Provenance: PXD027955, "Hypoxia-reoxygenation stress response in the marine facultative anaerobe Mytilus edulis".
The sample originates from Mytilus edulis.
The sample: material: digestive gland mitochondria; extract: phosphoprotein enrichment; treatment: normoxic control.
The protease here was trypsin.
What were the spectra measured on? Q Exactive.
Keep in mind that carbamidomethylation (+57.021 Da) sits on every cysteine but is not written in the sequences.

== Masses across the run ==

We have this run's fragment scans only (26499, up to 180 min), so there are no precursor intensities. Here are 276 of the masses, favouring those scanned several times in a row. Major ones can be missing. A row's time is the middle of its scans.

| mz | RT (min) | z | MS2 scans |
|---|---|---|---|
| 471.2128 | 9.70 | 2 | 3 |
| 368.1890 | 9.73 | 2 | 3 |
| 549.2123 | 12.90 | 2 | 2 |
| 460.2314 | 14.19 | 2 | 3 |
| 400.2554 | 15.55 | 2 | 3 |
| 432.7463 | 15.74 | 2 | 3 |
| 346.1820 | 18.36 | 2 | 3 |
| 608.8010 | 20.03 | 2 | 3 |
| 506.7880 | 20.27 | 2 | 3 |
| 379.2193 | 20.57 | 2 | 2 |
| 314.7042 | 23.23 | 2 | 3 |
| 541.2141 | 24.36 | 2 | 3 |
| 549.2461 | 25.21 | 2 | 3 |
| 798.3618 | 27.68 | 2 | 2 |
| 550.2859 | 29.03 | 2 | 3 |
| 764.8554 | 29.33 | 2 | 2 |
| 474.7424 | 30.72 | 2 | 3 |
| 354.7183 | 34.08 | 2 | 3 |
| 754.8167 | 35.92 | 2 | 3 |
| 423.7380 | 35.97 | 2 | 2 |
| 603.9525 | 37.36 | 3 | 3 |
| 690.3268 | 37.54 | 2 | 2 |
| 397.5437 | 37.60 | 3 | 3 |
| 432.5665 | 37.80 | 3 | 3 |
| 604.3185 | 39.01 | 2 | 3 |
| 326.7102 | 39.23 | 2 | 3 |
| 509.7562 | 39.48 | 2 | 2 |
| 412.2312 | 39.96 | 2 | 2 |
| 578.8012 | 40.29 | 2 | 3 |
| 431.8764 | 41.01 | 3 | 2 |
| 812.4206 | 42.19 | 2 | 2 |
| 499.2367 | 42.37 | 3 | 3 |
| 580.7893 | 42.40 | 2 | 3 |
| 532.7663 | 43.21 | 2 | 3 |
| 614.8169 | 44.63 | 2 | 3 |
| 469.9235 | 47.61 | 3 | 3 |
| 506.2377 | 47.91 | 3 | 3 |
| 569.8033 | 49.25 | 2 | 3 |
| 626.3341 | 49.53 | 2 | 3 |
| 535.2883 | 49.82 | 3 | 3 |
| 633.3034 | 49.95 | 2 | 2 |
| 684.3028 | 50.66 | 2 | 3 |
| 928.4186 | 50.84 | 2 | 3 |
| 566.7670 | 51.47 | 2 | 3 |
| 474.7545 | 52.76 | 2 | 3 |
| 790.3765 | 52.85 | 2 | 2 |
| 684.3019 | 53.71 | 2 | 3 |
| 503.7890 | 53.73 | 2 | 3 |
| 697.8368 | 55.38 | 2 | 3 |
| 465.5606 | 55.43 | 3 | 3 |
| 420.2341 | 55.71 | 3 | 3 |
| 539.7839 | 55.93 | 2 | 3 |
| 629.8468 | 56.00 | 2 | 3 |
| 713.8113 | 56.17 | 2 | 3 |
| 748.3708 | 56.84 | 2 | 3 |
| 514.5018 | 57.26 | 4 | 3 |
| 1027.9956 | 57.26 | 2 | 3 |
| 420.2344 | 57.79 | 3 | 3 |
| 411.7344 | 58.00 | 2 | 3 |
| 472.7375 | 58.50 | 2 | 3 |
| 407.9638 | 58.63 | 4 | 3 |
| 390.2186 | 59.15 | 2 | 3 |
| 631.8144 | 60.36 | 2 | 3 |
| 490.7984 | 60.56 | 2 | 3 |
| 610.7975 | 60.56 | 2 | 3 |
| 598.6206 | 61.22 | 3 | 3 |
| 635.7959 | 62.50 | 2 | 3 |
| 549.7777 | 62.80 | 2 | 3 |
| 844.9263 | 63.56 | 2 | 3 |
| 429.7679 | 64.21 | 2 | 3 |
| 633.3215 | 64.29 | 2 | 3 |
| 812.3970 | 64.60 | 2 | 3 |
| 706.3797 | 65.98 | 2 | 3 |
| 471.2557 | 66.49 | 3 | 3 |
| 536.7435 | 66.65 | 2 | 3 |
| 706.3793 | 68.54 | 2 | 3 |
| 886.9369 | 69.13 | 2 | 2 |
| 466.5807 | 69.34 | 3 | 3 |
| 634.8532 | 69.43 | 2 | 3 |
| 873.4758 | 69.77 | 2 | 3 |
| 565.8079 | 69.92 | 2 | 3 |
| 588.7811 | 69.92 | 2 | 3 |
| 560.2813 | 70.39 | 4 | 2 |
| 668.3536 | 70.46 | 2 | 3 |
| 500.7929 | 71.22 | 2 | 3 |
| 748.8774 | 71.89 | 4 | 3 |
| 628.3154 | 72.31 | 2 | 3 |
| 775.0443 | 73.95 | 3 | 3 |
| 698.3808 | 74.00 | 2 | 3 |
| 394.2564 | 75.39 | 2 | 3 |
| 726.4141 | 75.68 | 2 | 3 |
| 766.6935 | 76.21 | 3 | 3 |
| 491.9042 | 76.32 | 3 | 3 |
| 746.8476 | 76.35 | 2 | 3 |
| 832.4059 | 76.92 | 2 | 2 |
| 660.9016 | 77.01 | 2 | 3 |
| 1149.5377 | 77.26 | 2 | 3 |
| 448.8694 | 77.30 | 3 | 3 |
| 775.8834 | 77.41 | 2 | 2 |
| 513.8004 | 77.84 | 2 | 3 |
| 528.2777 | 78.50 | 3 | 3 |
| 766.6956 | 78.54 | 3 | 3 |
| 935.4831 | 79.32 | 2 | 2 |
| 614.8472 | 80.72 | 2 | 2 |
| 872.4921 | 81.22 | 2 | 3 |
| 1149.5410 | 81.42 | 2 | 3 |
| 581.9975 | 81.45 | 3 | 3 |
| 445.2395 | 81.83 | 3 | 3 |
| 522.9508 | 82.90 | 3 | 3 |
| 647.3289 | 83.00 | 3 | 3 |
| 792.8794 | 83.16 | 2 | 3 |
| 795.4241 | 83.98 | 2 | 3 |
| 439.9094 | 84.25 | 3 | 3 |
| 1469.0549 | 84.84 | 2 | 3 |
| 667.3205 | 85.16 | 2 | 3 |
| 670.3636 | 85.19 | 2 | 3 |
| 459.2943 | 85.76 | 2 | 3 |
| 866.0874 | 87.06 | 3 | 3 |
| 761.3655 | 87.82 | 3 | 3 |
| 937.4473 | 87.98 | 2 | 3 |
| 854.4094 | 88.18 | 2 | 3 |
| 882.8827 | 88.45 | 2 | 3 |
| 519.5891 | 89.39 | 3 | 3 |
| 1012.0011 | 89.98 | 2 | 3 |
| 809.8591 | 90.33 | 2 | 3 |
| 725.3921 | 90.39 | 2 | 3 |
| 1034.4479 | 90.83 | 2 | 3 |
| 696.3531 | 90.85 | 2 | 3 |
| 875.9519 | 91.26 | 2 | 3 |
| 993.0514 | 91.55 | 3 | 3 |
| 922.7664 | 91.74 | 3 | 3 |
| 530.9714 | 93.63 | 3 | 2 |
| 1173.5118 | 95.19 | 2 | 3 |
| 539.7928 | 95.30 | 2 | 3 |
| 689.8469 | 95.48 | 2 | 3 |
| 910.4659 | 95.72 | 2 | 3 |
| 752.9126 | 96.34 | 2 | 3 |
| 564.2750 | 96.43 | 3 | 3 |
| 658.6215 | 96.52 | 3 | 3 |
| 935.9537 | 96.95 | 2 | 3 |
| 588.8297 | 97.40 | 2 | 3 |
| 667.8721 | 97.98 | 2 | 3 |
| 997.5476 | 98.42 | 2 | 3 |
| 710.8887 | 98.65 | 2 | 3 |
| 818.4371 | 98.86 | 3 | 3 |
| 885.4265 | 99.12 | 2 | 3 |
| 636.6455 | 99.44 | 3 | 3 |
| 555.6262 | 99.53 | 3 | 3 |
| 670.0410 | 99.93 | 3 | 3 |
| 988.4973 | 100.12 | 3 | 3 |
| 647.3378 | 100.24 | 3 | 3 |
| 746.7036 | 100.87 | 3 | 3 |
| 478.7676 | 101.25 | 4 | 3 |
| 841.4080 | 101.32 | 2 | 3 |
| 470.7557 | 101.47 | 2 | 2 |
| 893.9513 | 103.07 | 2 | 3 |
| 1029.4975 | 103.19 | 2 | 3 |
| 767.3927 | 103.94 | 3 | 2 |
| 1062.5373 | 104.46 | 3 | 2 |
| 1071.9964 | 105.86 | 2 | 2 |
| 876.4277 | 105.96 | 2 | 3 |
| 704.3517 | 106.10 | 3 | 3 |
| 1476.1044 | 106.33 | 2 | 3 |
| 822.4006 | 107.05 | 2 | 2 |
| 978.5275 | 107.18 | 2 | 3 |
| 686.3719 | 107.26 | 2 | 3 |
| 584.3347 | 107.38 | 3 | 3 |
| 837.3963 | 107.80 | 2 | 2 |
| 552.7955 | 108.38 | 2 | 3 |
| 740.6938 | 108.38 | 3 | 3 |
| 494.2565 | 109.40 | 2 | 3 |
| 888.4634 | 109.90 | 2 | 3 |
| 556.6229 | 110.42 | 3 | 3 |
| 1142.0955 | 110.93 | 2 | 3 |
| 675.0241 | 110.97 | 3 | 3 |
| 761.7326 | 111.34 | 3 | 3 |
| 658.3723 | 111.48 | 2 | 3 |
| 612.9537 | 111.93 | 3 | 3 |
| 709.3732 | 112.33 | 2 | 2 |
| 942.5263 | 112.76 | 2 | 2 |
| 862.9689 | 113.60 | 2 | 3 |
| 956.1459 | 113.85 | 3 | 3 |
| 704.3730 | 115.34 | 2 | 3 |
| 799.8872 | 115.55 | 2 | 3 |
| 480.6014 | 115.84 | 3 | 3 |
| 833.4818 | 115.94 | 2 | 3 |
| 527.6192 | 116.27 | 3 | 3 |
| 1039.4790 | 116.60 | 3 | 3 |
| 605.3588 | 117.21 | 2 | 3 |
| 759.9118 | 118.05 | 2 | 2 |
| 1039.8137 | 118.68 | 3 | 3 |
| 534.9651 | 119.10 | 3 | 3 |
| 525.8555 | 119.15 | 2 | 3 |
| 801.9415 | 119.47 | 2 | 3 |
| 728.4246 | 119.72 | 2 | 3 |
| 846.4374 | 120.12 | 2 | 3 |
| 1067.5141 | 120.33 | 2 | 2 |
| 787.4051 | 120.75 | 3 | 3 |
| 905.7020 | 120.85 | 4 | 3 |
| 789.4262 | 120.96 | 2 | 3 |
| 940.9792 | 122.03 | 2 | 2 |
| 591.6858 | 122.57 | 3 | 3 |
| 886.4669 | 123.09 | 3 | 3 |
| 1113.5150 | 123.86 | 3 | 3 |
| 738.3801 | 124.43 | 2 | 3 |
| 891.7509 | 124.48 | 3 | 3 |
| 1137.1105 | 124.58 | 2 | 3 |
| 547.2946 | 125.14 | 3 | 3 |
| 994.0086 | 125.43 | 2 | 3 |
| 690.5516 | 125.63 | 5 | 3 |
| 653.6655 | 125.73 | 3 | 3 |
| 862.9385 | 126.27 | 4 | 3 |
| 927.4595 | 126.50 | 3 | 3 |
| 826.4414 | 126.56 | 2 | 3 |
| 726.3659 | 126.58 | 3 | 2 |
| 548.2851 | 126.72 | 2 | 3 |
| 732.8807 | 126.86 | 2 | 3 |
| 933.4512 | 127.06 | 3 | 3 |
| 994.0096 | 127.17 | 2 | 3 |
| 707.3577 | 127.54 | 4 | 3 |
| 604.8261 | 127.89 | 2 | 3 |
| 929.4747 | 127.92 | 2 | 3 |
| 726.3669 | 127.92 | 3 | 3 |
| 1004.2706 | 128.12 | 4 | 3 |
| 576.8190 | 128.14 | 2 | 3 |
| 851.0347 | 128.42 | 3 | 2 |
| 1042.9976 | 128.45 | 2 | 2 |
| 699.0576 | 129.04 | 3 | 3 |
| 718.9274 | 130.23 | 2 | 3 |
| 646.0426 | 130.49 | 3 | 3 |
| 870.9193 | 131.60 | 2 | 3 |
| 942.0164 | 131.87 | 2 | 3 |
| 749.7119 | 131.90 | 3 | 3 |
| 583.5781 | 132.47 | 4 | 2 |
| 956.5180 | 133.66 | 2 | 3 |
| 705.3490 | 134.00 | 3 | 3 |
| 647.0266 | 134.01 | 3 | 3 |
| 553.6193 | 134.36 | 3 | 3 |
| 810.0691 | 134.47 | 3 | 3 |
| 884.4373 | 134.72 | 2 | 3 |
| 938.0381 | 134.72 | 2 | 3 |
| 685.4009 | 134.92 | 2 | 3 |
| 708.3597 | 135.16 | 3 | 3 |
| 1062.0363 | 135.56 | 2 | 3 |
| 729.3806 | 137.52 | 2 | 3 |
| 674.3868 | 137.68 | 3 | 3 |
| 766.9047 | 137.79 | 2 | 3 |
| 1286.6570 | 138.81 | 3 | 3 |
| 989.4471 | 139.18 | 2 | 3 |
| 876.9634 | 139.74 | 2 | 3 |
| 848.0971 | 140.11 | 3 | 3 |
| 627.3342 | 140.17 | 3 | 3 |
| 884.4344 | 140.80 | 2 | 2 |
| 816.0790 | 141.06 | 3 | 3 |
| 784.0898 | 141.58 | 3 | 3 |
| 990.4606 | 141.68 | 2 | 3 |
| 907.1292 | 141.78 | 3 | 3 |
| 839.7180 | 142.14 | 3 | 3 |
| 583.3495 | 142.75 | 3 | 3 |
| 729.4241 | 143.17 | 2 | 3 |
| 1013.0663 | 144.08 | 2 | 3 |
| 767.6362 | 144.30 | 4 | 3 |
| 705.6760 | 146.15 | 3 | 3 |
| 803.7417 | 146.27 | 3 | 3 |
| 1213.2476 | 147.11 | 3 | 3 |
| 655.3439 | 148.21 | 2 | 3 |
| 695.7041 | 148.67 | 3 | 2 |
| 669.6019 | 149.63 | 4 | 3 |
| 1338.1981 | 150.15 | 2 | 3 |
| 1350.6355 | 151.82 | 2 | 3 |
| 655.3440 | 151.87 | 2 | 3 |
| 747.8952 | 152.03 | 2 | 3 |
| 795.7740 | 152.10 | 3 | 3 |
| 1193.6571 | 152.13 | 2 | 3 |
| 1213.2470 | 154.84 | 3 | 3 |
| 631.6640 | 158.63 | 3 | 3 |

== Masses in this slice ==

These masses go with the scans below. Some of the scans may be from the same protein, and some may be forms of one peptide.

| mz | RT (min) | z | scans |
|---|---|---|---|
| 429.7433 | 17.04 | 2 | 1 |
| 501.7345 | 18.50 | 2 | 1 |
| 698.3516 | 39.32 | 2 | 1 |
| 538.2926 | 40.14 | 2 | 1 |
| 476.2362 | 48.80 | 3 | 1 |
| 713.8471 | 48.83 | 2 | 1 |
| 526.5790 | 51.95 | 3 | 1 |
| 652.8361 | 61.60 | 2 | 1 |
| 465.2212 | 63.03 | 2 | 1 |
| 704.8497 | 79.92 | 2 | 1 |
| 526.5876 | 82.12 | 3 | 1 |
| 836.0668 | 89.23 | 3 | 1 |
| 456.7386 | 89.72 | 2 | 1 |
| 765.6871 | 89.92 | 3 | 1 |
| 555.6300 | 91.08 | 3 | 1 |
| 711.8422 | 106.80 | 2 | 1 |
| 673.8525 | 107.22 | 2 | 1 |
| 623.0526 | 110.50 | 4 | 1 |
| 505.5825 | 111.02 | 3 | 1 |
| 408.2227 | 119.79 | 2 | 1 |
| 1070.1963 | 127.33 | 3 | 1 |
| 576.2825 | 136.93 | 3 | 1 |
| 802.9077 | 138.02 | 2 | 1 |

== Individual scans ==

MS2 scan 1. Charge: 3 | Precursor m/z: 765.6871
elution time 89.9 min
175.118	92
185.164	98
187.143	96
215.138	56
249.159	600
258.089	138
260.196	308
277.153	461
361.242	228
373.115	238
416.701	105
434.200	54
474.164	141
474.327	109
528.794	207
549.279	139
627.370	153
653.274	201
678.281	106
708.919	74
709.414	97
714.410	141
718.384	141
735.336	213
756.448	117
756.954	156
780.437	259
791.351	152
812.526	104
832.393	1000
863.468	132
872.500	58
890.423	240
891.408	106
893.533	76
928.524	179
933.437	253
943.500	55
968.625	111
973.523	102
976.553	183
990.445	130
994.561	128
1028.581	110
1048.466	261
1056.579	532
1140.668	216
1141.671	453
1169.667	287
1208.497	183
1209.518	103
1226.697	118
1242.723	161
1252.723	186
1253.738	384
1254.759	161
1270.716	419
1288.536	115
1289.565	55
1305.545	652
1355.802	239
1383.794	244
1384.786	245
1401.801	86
Likeliest peptide: VIDEYGNVVPCDTPGELCTR via the M+1 peak [0.99]
Ion assignments: {"y1": 175.118, "a2": 185.164, "internal PCD": 373.115, "y7++": 416.701, "internal YGNV": 434.200, "internal PCDT": 474.164, "y4": 549.279, "y11++": 653.274, "y6": 735.336, "b7": 791.351, "y7": 832.393, "b8": 890.423, "y8": 933.437, "y9": 1048.466, "y10": 1208.497, "y11-NH3": 1288.536, "y11": 1305.545}

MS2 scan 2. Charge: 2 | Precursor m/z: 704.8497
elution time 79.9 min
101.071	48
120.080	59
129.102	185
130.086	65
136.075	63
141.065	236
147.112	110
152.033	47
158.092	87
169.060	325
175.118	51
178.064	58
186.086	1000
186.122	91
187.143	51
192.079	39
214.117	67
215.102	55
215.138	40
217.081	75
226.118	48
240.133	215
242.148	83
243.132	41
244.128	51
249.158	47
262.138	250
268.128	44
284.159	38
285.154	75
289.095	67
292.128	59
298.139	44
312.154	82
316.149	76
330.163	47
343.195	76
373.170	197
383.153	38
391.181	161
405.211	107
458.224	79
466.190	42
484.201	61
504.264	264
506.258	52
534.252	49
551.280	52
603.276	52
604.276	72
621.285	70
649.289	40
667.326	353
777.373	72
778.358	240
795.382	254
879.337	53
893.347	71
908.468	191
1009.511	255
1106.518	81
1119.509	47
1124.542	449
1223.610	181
Likeliest peptide: ANVDTIQYLEDK [0.99]
Ion assignments: {"imm. Q": 101.071, "y1-H2O": 129.102, "y1-NH3": 130.086, "imm. Y": 136.075, "y1": 147.112, "a2": 158.092, "b2-NH3": 169.060, "b2": 186.086, "internal NV-CO": 186.122, "internal TI-CO": 187.143, "internal NV": 214.117, "internal VD": 215.102, "internal TI": 215.138, "internal DT": 217.081, "internal IQ": 242.148, "internal LE": 243.132, "y2-H2O": 244.128, "y2": 262.138, "b3-NH3": 268.128, "b3": 285.154, "internal QY": 292.128, "internal VDT-H2O": 298.139, "internal DTI-H2O": 312.154, "internal VDT": 316.149, "internal DTI": 330.163, "internal TIQ": 343.195, "y3-H2O": 373.170, "b4-NH3": 383.153, "y3": 391.181, "internal IQY": 405.211, "internal DTIQ": 458.224, "b5-NH3": 484.201, "y4": 504.264, "internal TIQY": 506.258, "internal QYLE": 534.252, "y5": 667.326, "y6-H2O": 777.373, "y6-NH3": 778.358, "y6": 795.382, "y7": 908.468, "y8": 1009.511, "y9": 1124.542, "y10": 1223.610}

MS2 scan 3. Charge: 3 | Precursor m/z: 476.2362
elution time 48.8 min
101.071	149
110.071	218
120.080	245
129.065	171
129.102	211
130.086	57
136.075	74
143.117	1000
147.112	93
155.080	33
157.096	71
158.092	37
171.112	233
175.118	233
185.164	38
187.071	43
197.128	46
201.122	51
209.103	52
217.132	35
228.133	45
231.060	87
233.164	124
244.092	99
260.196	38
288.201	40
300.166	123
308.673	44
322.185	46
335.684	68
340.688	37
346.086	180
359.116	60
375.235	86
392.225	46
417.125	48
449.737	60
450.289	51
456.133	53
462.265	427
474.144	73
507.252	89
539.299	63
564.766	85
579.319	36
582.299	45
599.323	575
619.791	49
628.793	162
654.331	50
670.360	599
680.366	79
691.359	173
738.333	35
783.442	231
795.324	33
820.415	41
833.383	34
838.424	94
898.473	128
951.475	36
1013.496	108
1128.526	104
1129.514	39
Likeliest peptide: AVGADDDLAHSSIR [0.99]
Ion assignments: {"internal GA-CO": 101.071, "imm. H": 110.071, "internal GA": 129.065, "internal VG-CO": 129.102, "a2": 143.117, "internal VG": 157.096, "y1-NH3": 158.092, "b2": 171.112, "y1": 175.118, "internal AD": 187.071, "internal SI": 201.122, "internal AH": 209.103, "b3": 228.133, "internal DD": 231.060, "internal GAD": 244.092, "y2": 288.201, "y5++": 300.166, "internal LAH": 322.185, "y6++": 335.684, "internal DDD": 346.086, "internal GADD": 359.116, "y3": 375.235, "y7++": 392.225, "internal ADDD": 417.125, "y8++": 449.737, "y4": 462.265, "y9++": 507.252, "y10++": 564.766, "y5-NH3": 582.299, "y5": 599.323, "y12-H2O++": 619.791, "y12++": 628.793, "y6": 670.360, "y7": 783.442, "y8": 898.473, "y9": 1013.496, "y10": 1128.526}

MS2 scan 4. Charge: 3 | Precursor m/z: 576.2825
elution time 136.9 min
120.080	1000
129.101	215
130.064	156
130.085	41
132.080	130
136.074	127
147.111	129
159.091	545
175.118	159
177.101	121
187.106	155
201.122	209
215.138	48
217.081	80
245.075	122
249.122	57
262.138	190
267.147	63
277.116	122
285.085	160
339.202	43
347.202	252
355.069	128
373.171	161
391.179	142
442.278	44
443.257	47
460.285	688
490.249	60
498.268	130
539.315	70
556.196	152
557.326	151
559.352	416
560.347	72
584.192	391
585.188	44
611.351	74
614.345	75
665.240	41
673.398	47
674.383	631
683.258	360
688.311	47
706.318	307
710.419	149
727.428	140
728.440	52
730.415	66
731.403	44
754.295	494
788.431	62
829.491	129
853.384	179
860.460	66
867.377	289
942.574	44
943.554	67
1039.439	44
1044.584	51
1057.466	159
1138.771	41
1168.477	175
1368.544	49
Likeliest peptide: DTDDHVALWDVLTAR [0.99]
Ion assignments: {"imm. W": 159.091, "y1": 175.118, "internal LT": 215.138, "b2": 217.081, "y3": 347.202, "y4-H2O": 442.278, "y4-NH3": 443.257, "y4": 460.285, "a5": 556.196, "y5": 559.352, "b5": 584.192, "y6": 674.383, "b6": 683.258, "b7": 754.295, "y7": 860.460, "b8": 867.377, "y9": 1044.584, "b10": 1168.477}

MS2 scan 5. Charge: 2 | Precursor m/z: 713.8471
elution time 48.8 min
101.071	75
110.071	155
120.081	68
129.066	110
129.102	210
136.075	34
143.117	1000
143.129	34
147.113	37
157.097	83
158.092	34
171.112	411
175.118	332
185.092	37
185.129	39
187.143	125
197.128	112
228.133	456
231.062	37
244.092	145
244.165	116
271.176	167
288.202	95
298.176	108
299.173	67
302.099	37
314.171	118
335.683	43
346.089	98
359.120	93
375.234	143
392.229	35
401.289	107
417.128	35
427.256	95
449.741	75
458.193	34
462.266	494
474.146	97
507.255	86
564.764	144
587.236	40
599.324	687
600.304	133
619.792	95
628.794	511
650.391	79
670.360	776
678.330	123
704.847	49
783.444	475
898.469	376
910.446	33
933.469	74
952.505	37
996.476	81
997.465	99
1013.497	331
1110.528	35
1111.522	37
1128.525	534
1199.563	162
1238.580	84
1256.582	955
Same neutral mass as scan 3, in a different charge state and at about the same time. The peaks in common include scan 3's y7++, y8, y8++, y9, y9++, y10, y10++ and y12++.
Likeliest peptide: AVGADDDLAHSSIR [0.99]
Ion assignments: {"internal GA-CO": 101.071, "imm. H": 110.071, "internal GA": 129.066, "internal VG-CO": 129.102, "a2": 143.117, "internal VG": 157.097, "y1-NH3": 158.092, "b2": 171.112, "y1": 175.118, "internal LA": 185.129, "b3": 228.133, "internal DD": 231.062, "internal GAD": 244.092, "y2-NH3": 271.176, "y2": 288.202, "b4": 299.173, "internal ADD": 302.099, "internal DDD": 346.089, "internal GADD": 359.120, "y3": 375.234, "y7++": 392.229, "y8++": 449.741, "y4": 462.266, "y9++": 507.255, "y10++": 564.764, "y5": 599.324, "y12-H2O++": 619.792, "y12++": 628.794, "y6": 670.360, "y13++": 678.330, "prec-H2O++": 704.847, "y7": 783.444, "y8": 898.469, "y9-NH3": 996.476, "y9": 1013.497, "y10": 1128.525, "y11": 1199.563, "y12-H2O": 1238.580, "y12": 1256.582}

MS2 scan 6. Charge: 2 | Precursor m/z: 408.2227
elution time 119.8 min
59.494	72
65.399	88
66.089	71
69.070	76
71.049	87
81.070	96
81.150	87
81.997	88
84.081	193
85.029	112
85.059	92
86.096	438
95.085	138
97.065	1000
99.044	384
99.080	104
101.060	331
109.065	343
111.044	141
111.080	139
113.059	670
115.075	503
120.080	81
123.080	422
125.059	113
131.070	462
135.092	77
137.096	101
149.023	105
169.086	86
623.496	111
Likeliest peptide: no reliable match

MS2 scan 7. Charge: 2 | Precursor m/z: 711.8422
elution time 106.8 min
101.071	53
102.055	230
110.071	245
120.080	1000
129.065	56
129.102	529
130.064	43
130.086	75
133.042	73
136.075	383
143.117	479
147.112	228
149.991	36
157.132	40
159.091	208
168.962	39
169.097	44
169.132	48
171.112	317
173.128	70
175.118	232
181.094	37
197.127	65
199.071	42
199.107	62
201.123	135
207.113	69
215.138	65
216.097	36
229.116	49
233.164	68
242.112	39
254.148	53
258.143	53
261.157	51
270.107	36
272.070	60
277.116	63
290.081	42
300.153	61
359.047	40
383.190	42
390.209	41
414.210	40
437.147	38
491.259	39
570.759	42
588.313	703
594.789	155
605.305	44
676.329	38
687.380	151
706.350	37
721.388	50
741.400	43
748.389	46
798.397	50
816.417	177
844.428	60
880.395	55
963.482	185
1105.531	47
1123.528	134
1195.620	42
Likeliest peptide: GLECFEVPTGWK [0.99]
Ion assignments: {"imm. E": 102.055, "imm. F": 120.080, "y1-H2O": 129.102, "y1-NH3": 130.086, "imm. C(cam)": 133.042, "a2": 143.117, "y1": 147.112, "imm. W": 159.091, "internal VP-CO": 169.132, "b2": 171.112, "internal VP": 197.127, "internal PT": 199.107, "internal EV-CO": 201.123, "internal EV": 229.116, "internal EC-H2O": 272.070, "internal FE": 277.116, "internal EC": 290.081, "b3": 300.153, "y3": 390.209, "internal ECF": 437.147, "y4": 491.259, "y5": 588.313, "y6": 687.380, "y7": 816.417, "y8": 963.482, "y9": 1123.528}

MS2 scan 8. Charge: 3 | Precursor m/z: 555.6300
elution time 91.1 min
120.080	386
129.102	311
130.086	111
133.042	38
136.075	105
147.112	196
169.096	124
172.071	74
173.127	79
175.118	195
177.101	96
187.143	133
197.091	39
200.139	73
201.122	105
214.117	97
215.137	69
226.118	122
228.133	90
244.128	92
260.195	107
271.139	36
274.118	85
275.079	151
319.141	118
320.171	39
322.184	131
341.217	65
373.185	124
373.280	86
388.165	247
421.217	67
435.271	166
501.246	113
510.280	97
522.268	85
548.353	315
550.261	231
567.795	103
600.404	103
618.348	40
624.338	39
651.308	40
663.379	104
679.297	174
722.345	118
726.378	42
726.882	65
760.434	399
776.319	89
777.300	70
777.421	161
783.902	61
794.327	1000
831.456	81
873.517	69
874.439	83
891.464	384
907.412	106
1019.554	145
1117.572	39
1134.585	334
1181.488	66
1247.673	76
Likeliest peptide: VNGFIDKNNDLLFR [0.99]
Ion assignments: {"imm. F": 120.080, "y1": 175.118, "b2-NH3": 197.091, "b2": 214.117, "b3": 271.139, "internal NGF": 319.141, "y2": 322.184, "y3": 435.271, "y8++": 510.280, "y4": 548.353, "b10-H2O++": 550.261, "y9++": 567.795, "y10++": 624.338, "y5": 663.379, "y12++": 726.378, "y12++ isotope": 726.882, "y6": 777.421, "y7-NH3": 874.439, "y7": 891.464, "y8": 1019.554, "y9": 1134.585, "y10": 1247.673}

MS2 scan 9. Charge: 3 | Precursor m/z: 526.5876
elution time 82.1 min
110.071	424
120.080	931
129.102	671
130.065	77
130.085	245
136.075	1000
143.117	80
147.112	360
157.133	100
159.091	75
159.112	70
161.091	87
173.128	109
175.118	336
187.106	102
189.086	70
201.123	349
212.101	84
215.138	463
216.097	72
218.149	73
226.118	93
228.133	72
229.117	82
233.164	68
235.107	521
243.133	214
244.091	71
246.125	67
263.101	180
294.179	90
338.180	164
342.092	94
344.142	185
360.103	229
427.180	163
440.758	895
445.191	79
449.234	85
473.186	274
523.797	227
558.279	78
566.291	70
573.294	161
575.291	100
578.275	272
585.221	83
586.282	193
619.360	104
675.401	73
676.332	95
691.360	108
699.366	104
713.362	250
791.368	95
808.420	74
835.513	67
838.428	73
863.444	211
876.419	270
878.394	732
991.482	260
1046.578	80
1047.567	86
Likeliest peptide: LEDDIISDTSGHFK via the M+1 peak [0.99]
Ion assignments: {"imm. H": 110.071, "imm. F": 120.080, "y1-H2O": 129.102, "y1-NH3": 130.085, "y1": 147.112, "a2": 215.138, "b2": 243.133, "y2": 294.179, "internal EDD-H2O": 342.092, "internal DDI": 344.142, "internal EDD": 360.103, "a4": 445.191, "b4": 473.186, "y5": 575.291, "y6": 676.332, "b6": 699.366, "y7": 791.368, "y8": 878.394, "y9": 991.482}

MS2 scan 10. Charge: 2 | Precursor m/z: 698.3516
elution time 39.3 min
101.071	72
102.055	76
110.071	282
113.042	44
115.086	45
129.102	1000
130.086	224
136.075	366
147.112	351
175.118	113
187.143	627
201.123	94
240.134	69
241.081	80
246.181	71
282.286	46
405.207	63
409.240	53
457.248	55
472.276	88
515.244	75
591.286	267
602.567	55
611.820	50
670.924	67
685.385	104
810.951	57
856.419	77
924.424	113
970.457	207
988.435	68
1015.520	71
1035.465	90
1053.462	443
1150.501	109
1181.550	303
Likeliest peptide: TLKEEQEEYVK [0.99]
Ion assignments: {"imm. Q": 101.071, "imm. E": 102.055, "y1-H2O": 129.102, "y1-NH3": 130.086, "imm. Y": 136.075, "y1": 147.112, "a2": 187.143, "y2": 246.181, "y3": 409.240, "b4": 472.276, "internal KEEQ": 515.244, "y9++": 591.286, "y7": 924.424, "y8-H2O": 1035.465, "y8": 1053.462, "b9": 1150.501, "y9": 1181.550}

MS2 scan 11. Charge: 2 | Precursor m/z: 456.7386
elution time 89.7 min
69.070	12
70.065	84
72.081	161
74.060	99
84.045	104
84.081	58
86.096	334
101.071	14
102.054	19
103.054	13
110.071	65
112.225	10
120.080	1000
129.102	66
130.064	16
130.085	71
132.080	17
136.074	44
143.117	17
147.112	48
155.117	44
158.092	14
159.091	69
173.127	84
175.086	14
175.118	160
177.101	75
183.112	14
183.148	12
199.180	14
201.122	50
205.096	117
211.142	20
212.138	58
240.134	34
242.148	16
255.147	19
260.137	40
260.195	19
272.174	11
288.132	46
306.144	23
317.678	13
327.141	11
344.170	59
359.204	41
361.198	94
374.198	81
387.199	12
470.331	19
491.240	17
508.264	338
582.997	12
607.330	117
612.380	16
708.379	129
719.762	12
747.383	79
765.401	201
Likeliest peptide: FGTVFWR [0.99]
Ion assignments: {"imm. V": 72.081, "imm. T": 74.060, "imm. F": 120.080, "y1-NH3": 158.092, "imm. W": 159.091, "internal TV-CO": 173.127, "y1": 175.118, "a2": 177.101, "internal TV-H2O": 183.112, "internal TV": 201.122, "b2": 205.096, "b3-H2O": 288.132, "b3": 306.144, "y2-NH3": 344.170, "y2": 361.198, "y6-H2O++": 374.198, "b4-H2O": 387.199, "y3-NH3": 491.240, "y3": 508.264, "y4": 607.330, "y5": 708.379, "y6-H2O": 747.383, "y6": 765.401}

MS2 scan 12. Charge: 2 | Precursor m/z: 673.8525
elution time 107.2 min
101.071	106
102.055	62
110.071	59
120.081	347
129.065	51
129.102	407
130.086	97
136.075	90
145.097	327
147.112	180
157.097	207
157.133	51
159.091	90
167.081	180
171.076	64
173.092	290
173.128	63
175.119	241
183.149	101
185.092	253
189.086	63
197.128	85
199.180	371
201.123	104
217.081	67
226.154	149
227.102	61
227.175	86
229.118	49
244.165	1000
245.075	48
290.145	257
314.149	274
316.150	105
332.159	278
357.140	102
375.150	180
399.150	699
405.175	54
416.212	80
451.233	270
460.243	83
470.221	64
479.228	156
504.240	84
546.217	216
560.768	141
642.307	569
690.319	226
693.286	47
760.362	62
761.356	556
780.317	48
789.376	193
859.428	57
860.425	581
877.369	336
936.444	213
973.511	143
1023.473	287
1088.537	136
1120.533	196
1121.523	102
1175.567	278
Likeliest peptide: LLPSFFPEGDPK [0.99]
Ion assignments: {"imm. E": 102.055, "imm. F": 120.081, "y1-H2O": 129.102, "y1-NH3": 130.086, "y1": 147.112, "a2": 199.180, "y2-H2O": 226.154, "b2": 227.175, "y2": 244.165, "internal PSF-H2O": 314.149, "internal PSF": 332.159, "internal PEGD": 399.150, "y4": 416.212, "internal PSFF": 479.228, "y10++": 560.768, "y6": 642.307, "y7": 789.376, "y8": 936.444, "y9": 1023.473, "y10": 1120.533}

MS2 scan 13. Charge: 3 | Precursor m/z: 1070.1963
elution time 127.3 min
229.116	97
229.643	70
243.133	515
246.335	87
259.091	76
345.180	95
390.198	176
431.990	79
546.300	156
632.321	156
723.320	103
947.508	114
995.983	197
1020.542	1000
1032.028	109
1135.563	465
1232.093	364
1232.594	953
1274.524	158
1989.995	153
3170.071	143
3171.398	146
Likeliest peptide: LELEFLPVYNPN(+0.98)EEEKQDPTLYASNVR [0.60] / LELEFLPVYNPNEEEKQDPTLYASNVR via the M+1 peak [0.10] / LELEFLPVYNPNEEEKQ(+0.98)DPTLYASNVR [0.10]
Either deamidation, or the instrument picked a heavier isotope.
Ion assignments, assuming the first: {"b2": 243.133, "internal EE": 259.091, "internal LEF": 390.198, "y5": 546.300, "b5": 632.321, "y17++": 995.983, "y9": 1020.542, "y10": 1135.563, "y21++": 1232.594}

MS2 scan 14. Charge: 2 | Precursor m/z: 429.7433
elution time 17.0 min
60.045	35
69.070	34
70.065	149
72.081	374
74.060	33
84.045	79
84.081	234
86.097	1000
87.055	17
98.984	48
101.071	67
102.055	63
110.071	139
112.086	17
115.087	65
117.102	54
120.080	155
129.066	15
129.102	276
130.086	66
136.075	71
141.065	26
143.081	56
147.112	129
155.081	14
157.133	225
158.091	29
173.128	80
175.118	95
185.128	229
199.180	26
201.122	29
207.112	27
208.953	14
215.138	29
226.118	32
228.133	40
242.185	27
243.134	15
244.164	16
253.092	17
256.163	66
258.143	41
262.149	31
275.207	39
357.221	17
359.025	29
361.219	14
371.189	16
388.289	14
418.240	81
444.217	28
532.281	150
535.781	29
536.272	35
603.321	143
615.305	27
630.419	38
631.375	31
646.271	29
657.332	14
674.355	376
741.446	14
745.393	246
Likeliest peptide: IAAANGVSR [0.99]
Ion assignments: {"imm. S": 60.045, "imm. V": 72.081, "imm. L/I": 86.097, "imm. N": 87.055, "imm. R-NH3": 112.086, "internal AA-CO": 115.087, "internal AA": 143.081, "a2": 157.133, "y1-NH3": 158.091, "y1": 175.118, "b2": 185.128, "b3": 256.163, "y2": 262.149, "y3": 361.219, "y4": 418.240, "y5": 532.281, "y6": 603.321, "y7-NH3": 657.332, "y7": 674.355, "y8": 745.393}

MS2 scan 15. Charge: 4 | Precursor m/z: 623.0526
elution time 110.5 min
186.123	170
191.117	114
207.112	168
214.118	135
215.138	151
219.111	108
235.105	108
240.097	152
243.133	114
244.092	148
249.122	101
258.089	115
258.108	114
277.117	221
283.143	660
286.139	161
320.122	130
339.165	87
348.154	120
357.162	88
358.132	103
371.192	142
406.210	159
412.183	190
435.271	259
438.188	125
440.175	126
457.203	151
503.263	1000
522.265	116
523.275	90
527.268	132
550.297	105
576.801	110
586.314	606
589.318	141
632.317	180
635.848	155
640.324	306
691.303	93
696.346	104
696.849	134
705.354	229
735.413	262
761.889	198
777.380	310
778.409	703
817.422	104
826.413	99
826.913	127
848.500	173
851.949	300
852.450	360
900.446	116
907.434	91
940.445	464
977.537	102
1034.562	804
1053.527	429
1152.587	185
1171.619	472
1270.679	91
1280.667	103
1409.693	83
Likeliest peptide: GGENVYAFEIEQVIYHHPCVK [0.99]
Ion assignments: {"b3": 244.092, "internal AFE": 348.154, "b4": 358.132, "internal IEQ": 371.192, "y3": 406.210, "internal YHH": 438.188, "b5-NH3": 440.175, "b5": 457.203, "y4": 503.263, "y8++": 527.268, "y9++": 576.801, "y10-NH3++": 632.317, "y5": 640.324, "b7": 691.303, "y11-H2O++": 696.346, "y11-H2O++ isotope": 696.849, "y11++": 705.354, "y12++": 761.889, "y6": 777.380, "y13++": 826.413, "y13++ isotope": 826.913, "y7": 940.445, "y8": 1053.527, "y9": 1152.587, "y10": 1280.667, "y11": 1409.693}
Looks chimeric with: YFGDIVHGELGKDLFR, 3+, precursor 622.66. Ions: y3 435.271, y4 550.297, y6 735.413, y7 848.500, y8 977.537, y9 1034.562, y10 1171.619, y11 1270.679

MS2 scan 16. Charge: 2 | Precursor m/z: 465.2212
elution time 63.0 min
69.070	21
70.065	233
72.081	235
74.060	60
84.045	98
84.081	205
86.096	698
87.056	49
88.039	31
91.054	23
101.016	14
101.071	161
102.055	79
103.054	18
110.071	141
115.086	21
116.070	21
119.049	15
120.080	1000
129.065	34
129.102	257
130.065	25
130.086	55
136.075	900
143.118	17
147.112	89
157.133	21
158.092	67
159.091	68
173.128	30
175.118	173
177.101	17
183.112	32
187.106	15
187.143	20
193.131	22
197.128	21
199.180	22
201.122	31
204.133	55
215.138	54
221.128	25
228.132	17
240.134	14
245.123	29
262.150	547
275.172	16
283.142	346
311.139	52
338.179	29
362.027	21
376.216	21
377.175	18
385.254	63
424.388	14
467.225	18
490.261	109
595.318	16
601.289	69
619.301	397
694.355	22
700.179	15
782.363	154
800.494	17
Likeliest peptide: FYELDSR [0.99]
Ion assignments: {"imm. E-H2O": 84.045, "imm. L/I": 86.096, "imm. D": 88.039, "imm. E": 102.055, "imm. F": 120.080, "imm. Y": 136.075, "y1-NH3": 158.092, "y1": 175.118, "y2-NH3": 245.123, "y2": 262.150, "a2": 283.142, "b2": 311.139, "y3": 377.175, "y4": 490.261, "y5-H2O": 601.289, "y5": 619.301, "y6": 782.363}

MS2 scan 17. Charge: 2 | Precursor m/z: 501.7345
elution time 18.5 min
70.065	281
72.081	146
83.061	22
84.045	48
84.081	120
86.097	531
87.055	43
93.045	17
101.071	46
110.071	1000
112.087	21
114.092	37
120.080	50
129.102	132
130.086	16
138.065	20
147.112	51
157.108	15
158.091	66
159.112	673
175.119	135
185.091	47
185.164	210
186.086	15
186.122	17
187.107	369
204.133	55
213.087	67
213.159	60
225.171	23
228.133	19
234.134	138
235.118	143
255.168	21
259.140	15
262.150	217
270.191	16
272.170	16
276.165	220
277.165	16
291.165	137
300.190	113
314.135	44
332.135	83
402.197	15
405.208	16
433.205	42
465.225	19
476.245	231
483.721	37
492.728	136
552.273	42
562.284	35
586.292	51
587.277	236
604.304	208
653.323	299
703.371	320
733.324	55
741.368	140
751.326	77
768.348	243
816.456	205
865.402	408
Likeliest peptide: HPDTFETR [0.99]
Ion assignments: {"imm. P": 70.065, "imm. E-H2O": 84.045, "imm. H": 110.071, "imm. R-NH3": 112.087, "imm. F": 120.080, "y1-H2O": 157.108, "y1-NH3": 158.091, "y1": 175.119, "b2": 235.118, "y2-NH3": 259.140, "y2": 276.165, "internal PDT": 314.135, "b3-H2O": 332.135, "y3": 405.208, "y7++": 433.205, "prec-H2O++": 492.728, "y4": 552.273, "y5": 653.323, "y6-NH3": 751.326, "y6": 768.348, "y7": 865.402}

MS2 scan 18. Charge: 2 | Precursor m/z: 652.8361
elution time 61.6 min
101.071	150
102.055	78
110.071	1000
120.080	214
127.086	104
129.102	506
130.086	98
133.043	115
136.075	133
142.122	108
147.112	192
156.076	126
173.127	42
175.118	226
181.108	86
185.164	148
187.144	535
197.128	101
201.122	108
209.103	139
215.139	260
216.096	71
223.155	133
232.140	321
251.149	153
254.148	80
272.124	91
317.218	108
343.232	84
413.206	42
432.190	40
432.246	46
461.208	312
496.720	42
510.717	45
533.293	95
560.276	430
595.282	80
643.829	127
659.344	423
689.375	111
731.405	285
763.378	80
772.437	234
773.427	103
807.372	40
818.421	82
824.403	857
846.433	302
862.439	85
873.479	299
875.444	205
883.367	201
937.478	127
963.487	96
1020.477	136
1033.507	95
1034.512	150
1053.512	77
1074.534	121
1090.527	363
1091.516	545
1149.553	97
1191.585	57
Likeliest peptide: LTGCTLVVGGDGR [0.99]
Ion assignments: {"imm. C(cam)": 133.043, "y1": 175.118, "a2": 187.144, "b2-H2O": 197.128, "b2": 215.139, "y2": 232.140, "b3-H2O": 254.148, "b4": 432.190, "y5": 461.208, "y6": 560.276, "prec-H2O++": 643.829, "y7": 659.344, "y8": 772.437, "y9": 873.479, "y10": 1033.507, "y11": 1090.527, "y12": 1191.585}

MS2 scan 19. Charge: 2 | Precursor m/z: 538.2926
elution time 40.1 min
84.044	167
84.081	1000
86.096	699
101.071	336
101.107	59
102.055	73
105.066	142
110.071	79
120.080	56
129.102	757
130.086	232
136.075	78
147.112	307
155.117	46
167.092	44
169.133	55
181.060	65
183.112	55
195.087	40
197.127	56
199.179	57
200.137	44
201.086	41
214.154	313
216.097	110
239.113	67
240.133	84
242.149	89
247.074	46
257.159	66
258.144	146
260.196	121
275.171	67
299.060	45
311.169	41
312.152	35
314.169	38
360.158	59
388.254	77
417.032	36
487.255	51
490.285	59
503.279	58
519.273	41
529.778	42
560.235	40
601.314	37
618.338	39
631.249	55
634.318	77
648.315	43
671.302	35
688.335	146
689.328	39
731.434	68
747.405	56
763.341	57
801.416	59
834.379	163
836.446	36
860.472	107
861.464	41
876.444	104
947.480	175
Likeliest peptide: KAEIMDLQK [0.99]
Ion assignments: {"imm. E-H2O": 84.044, "imm. K-NH3": 84.081, "imm. L/I": 86.096, "imm. Q": 101.071, "a1": 101.107, "imm. E": 102.055, "y1-H2O": 129.102, "y1-NH3": 130.086, "y1": 147.112, "b2-NH3": 183.112, "b2": 200.137, "y2-H2O": 257.159, "y2-NH3": 258.144, "y2": 275.171, "b3-H2O": 311.169, "b3-NH3": 312.152, "internal AEI": 314.169, "internal IMD": 360.158, "y3": 388.254, "y4": 503.279, "prec-NH3++": 529.778, "y5": 634.318, "b6-NH3": 671.302, "b6": 688.335, "y6": 747.405, "b7": 801.416, "y7": 876.444, "y8": 947.480}

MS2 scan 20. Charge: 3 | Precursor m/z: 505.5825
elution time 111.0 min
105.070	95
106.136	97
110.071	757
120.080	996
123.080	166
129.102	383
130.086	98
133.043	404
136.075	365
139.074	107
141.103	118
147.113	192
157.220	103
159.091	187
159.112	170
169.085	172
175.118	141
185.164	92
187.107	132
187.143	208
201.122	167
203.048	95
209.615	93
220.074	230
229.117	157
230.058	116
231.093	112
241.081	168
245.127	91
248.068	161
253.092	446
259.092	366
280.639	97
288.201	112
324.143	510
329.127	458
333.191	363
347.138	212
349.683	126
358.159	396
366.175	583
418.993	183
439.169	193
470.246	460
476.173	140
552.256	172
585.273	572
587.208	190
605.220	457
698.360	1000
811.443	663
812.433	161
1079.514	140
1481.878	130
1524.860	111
Likeliest peptide: CSVEEVILDHWK [0.99]
Ion assignments: {"imm. H": 110.071, "y1-H2O": 129.102, "y1-NH3": 130.086, "a1": 133.043, "y1": 147.113, "imm. W": 159.091, "internal SV-CO": 159.112, "internal SV": 187.107, "internal VE-CO": 201.122, "a2": 220.074, "internal VE": 229.117, "b2-H2O": 230.058, "internal EE-H2O": 241.081, "b2": 248.068, "internal DH": 253.092, "internal EE": 259.092, "internal HW": 324.143, "b3-H2O": 329.127, "y2": 333.191, "b3": 347.138, "y5++": 349.683, "internal VEE": 358.159, "internal LDH": 366.175, "internal DHW": 439.169, "y3": 470.246, "b4": 476.173, "internal LDHW": 552.256, "y4": 585.273, "b5-H2O": 587.208, "b5": 605.220, "y5": 698.360, "y6": 811.443}

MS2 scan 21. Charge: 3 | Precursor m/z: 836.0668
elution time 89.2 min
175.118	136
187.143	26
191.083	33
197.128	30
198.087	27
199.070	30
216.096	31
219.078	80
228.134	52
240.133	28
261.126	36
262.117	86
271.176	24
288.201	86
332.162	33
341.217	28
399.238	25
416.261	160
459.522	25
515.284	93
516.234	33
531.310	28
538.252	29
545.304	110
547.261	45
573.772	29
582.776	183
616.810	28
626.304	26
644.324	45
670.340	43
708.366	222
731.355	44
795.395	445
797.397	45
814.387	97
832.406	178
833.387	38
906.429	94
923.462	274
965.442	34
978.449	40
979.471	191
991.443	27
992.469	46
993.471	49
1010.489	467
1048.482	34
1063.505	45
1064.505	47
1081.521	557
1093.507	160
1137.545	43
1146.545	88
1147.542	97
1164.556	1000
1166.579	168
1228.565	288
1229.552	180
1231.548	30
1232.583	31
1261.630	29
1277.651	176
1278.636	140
Likeliest peptide: KLGTDESTFNAIM(+15.99)ASQSYEQLR via the M+1 peak [0.99]
Ion assignments: {"y1": 175.118, "internal M(+15.99)A-CO": 191.083, "internal SQ-H2O": 198.087, "internal SQ": 216.096, "internal M(+15.99)A": 219.078, "internal IM(+15.99)": 261.126, "internal FN": 262.117, "y2-NH3": 271.176, "y2": 288.201, "internal AIM(+15.99)": 332.162, "y3-NH3": 399.238, "y3": 416.261, "b5": 515.284, "b10-H2O++": 538.252, "y4": 545.304, "b10++": 547.261, "b11-H2O++": 573.772, "b11++": 582.776, "b6-H2O": 626.304, "b6": 644.324, "y5": 708.366, "b7": 731.355, "y6": 795.395, "b8-H2O": 814.387, "b8": 832.406, "y7-NH3": 906.429, "y7": 923.462, "b9": 979.471, "y8-H2O": 992.469, "y8-NH3": 993.471, "y8": 1010.489, "y9-H2O": 1063.505, "y9-NH3": 1064.505, "y9": 1081.521, "b10": 1093.507, "b11-H2O": 1146.545, "b11-NH3": 1147.542, "b11": 1164.556, "y10": 1228.565, "b12": 1277.651}

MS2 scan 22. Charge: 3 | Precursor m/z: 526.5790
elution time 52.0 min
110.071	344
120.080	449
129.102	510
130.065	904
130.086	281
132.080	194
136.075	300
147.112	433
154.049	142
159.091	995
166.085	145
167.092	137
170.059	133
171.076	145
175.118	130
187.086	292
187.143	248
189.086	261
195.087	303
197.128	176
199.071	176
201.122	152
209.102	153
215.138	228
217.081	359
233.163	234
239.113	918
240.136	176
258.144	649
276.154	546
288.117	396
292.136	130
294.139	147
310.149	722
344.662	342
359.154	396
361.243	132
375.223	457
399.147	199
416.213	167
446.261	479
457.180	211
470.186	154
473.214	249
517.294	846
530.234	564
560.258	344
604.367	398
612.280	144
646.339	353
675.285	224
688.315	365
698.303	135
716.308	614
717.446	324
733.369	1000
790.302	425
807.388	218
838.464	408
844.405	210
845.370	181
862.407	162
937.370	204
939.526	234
Likeliest peptide: THAYGWESEAAVEK [0.99]
Ion assignments: {"imm. H": 110.071, "y1-H2O": 129.102, "y1-NH3": 130.086, "imm. Y": 136.075, "y1": 147.112, "imm. W": 159.091, "internal ES-CO": 189.086, "internal ES-H2O": 199.071, "internal HA": 209.102, "internal ES": 217.081, "b2": 239.113, "y2-H2O": 258.144, "y2": 276.154, "internal SEA": 288.117, "b3-H2O": 292.136, "b3": 310.149, "internal SEAA": 359.154, "y3": 375.223, "y4": 446.261, "b4": 473.214, "y5": 517.294, "b5": 530.234, "y6": 646.339, "a6": 688.315, "b6-H2O": 698.303, "b6": 716.308, "y7": 733.369, "y8-H2O": 844.405, "y8": 862.407}

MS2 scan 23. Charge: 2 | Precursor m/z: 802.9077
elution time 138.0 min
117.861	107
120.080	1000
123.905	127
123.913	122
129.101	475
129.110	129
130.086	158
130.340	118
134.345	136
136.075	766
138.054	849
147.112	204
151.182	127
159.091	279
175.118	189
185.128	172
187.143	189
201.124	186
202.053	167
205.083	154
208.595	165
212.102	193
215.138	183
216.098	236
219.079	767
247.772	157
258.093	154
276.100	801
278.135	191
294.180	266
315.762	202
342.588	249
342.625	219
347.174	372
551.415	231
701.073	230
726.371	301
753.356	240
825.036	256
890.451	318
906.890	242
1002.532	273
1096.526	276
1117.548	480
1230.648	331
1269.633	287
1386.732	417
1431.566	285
Likeliest peptide: AM(+15.99)GVLDIYGFEVFK [0.99]
Ion assignments: {"imm. F": 120.080, "y1-H2O": 129.101, "y1-NH3": 130.086, "imm. Y": 136.075, "y1": 147.112, "b3-CH4SO": 212.102, "b2": 219.079, "b3-H2O": 258.093, "b3": 276.100, "y2": 294.180, "y6": 726.371, "y8": 1002.532, "y9": 1117.548, "y10": 1230.648, "y12": 1386.732}

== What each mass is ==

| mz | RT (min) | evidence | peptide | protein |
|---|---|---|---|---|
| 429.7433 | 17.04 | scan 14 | IAAANGVSR | phosphoglucomutase (alpha-D-glucose-1,6-bisphosphate-dependent) (A0A8S3S8I1) |
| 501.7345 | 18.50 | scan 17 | HPDTFETR | cysteine desulfurase (A0A8S3T4Y5) |
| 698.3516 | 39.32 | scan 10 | TLKEEQEEYVK | MYO1 (A0A8S3TTT4) |
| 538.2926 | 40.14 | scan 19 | KAEIMDLQK | Medium-chain acyl-CoA ligase ACSF2, mitochondrial (A0A8S3R3R6) |
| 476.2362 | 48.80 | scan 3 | AVGADDDLAHSSIR | cysteine desulfurase (A0A8S3T4Y5) |
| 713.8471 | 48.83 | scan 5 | AVGADDDLAHSSIR | cysteine desulfurase (A0A8S3T4Y5) |
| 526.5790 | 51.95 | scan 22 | THAYGWESEAAVEK | cysteine desulfurase (A0A8S3T4Y5) |
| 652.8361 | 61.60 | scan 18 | LTGCTLVVGGDGR | phosphoglucomutase (alpha-D-glucose-1,6-bisphosphate-dependent) (A0A8S3S8I1) |
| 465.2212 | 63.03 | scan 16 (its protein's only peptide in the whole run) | FYELDSR | Formimidoyltransferase-cyclodeaminase (A0A8S3UY74) (rests on one peptide) |
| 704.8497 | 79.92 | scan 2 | ANVDTIQYLEDK | Uncharacterized protein (A0A8S3UJC4) |
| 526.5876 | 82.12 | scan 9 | LEDDIISDTSGHFK via the M+1 peak | Annexin (A0A8S3Q2H6) |
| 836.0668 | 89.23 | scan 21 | KLGTDESTFNAIM(+15.99)ASQSYEQLR via the M+1 peak | Annexin (A0A8S3Q2H6) |
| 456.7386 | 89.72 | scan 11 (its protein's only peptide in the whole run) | FGTVFWR | Metalloendopeptidase OMA1, mitochondrial (A0A8S3SBE8) (rests on one peptide) |
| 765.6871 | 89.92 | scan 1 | VIDEYGNVVPCDTPGELCTR via the M+1 peak | Medium-chain acyl-CoA ligase ACSF2, mitochondrial (A0A8S3R3R6) |
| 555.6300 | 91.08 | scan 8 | VNGFIDKNNDLLFR | MYO1 (A0A8S3TTT4) |
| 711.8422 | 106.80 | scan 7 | GLECFEVPTGWK | phosphoglucomutase (alpha-D-glucose-1,6-bisphosphate-dependent) (A0A8S3S8I1) |
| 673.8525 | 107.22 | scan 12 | LLPSFFPEGDPK | MYO1 (A0A8S3TTT4) |
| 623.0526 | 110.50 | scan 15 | GGENVYAFEIEQVIYHHPCVK | Medium-chain acyl-CoA ligase ACSF2, mitochondrial (A0A8S3R3R6) |
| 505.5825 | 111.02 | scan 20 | CSVEEVILDHWK | phosphoglucomutase (alpha-D-glucose-1,6-bisphosphate-dependent) (A0A8S3S8I1) |
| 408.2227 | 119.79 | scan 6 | unlabelled | - |
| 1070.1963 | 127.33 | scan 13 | LELEFLPVYNPN(+0.98)EEEKQDPTLYASNVR (uncertain) | Sulfhydryl light chain (A0A8S3PY01) |
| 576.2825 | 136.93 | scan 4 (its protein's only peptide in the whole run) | DTDDHVALWDVLTAR | WDR48 (A0A8S3TXZ6) (rests on one peptide) |
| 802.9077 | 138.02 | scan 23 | AM(+15.99)GVLDIYGFEVFK | MYO1 (A0A8S3TTT4) |

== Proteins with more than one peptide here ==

- Scans 1, 15 and 19: 3 peptides of Medium-chain acyl-CoA ligase ACSF2, mitochondrial (MEDL_16277, A0A8S3R3R6). These scans cover residues 892-900, 1091-1110 and 1162-1182 of its 1263 residues.
- Scans 3, 5, 17 and 22: 3 peptides of cysteine desulfurase (MEDL_41806, A0A8S3T4Y5). These scans cover residues 43-50, 94-107 and 396-409 of its 439 residues.
- Scans 7, 14, 18 and 20: 4 peptides of phosphoglucomutase (alpha-D-glucose-1,6-bisphosphate-dependent) (MEDL_30692, A0A8S3S8I1). These scans cover residues 58-70, 83-91, 352-363 and 410-421 of its 565 residues.
- Scans 8, 10, 12 and 23: 4 peptides of MYO1 (MEDL_47296, A0A8S3TTT4). These scans cover residues 130-143, 167-177, 276-289 and 302-313 of its 817 residues.
- Scans 9 and 21: 2 peptides of Annexin (MEDL_5833, A0A8S3Q2H6). These scans cover residues 135-148 and 184-205 of its 222 residues.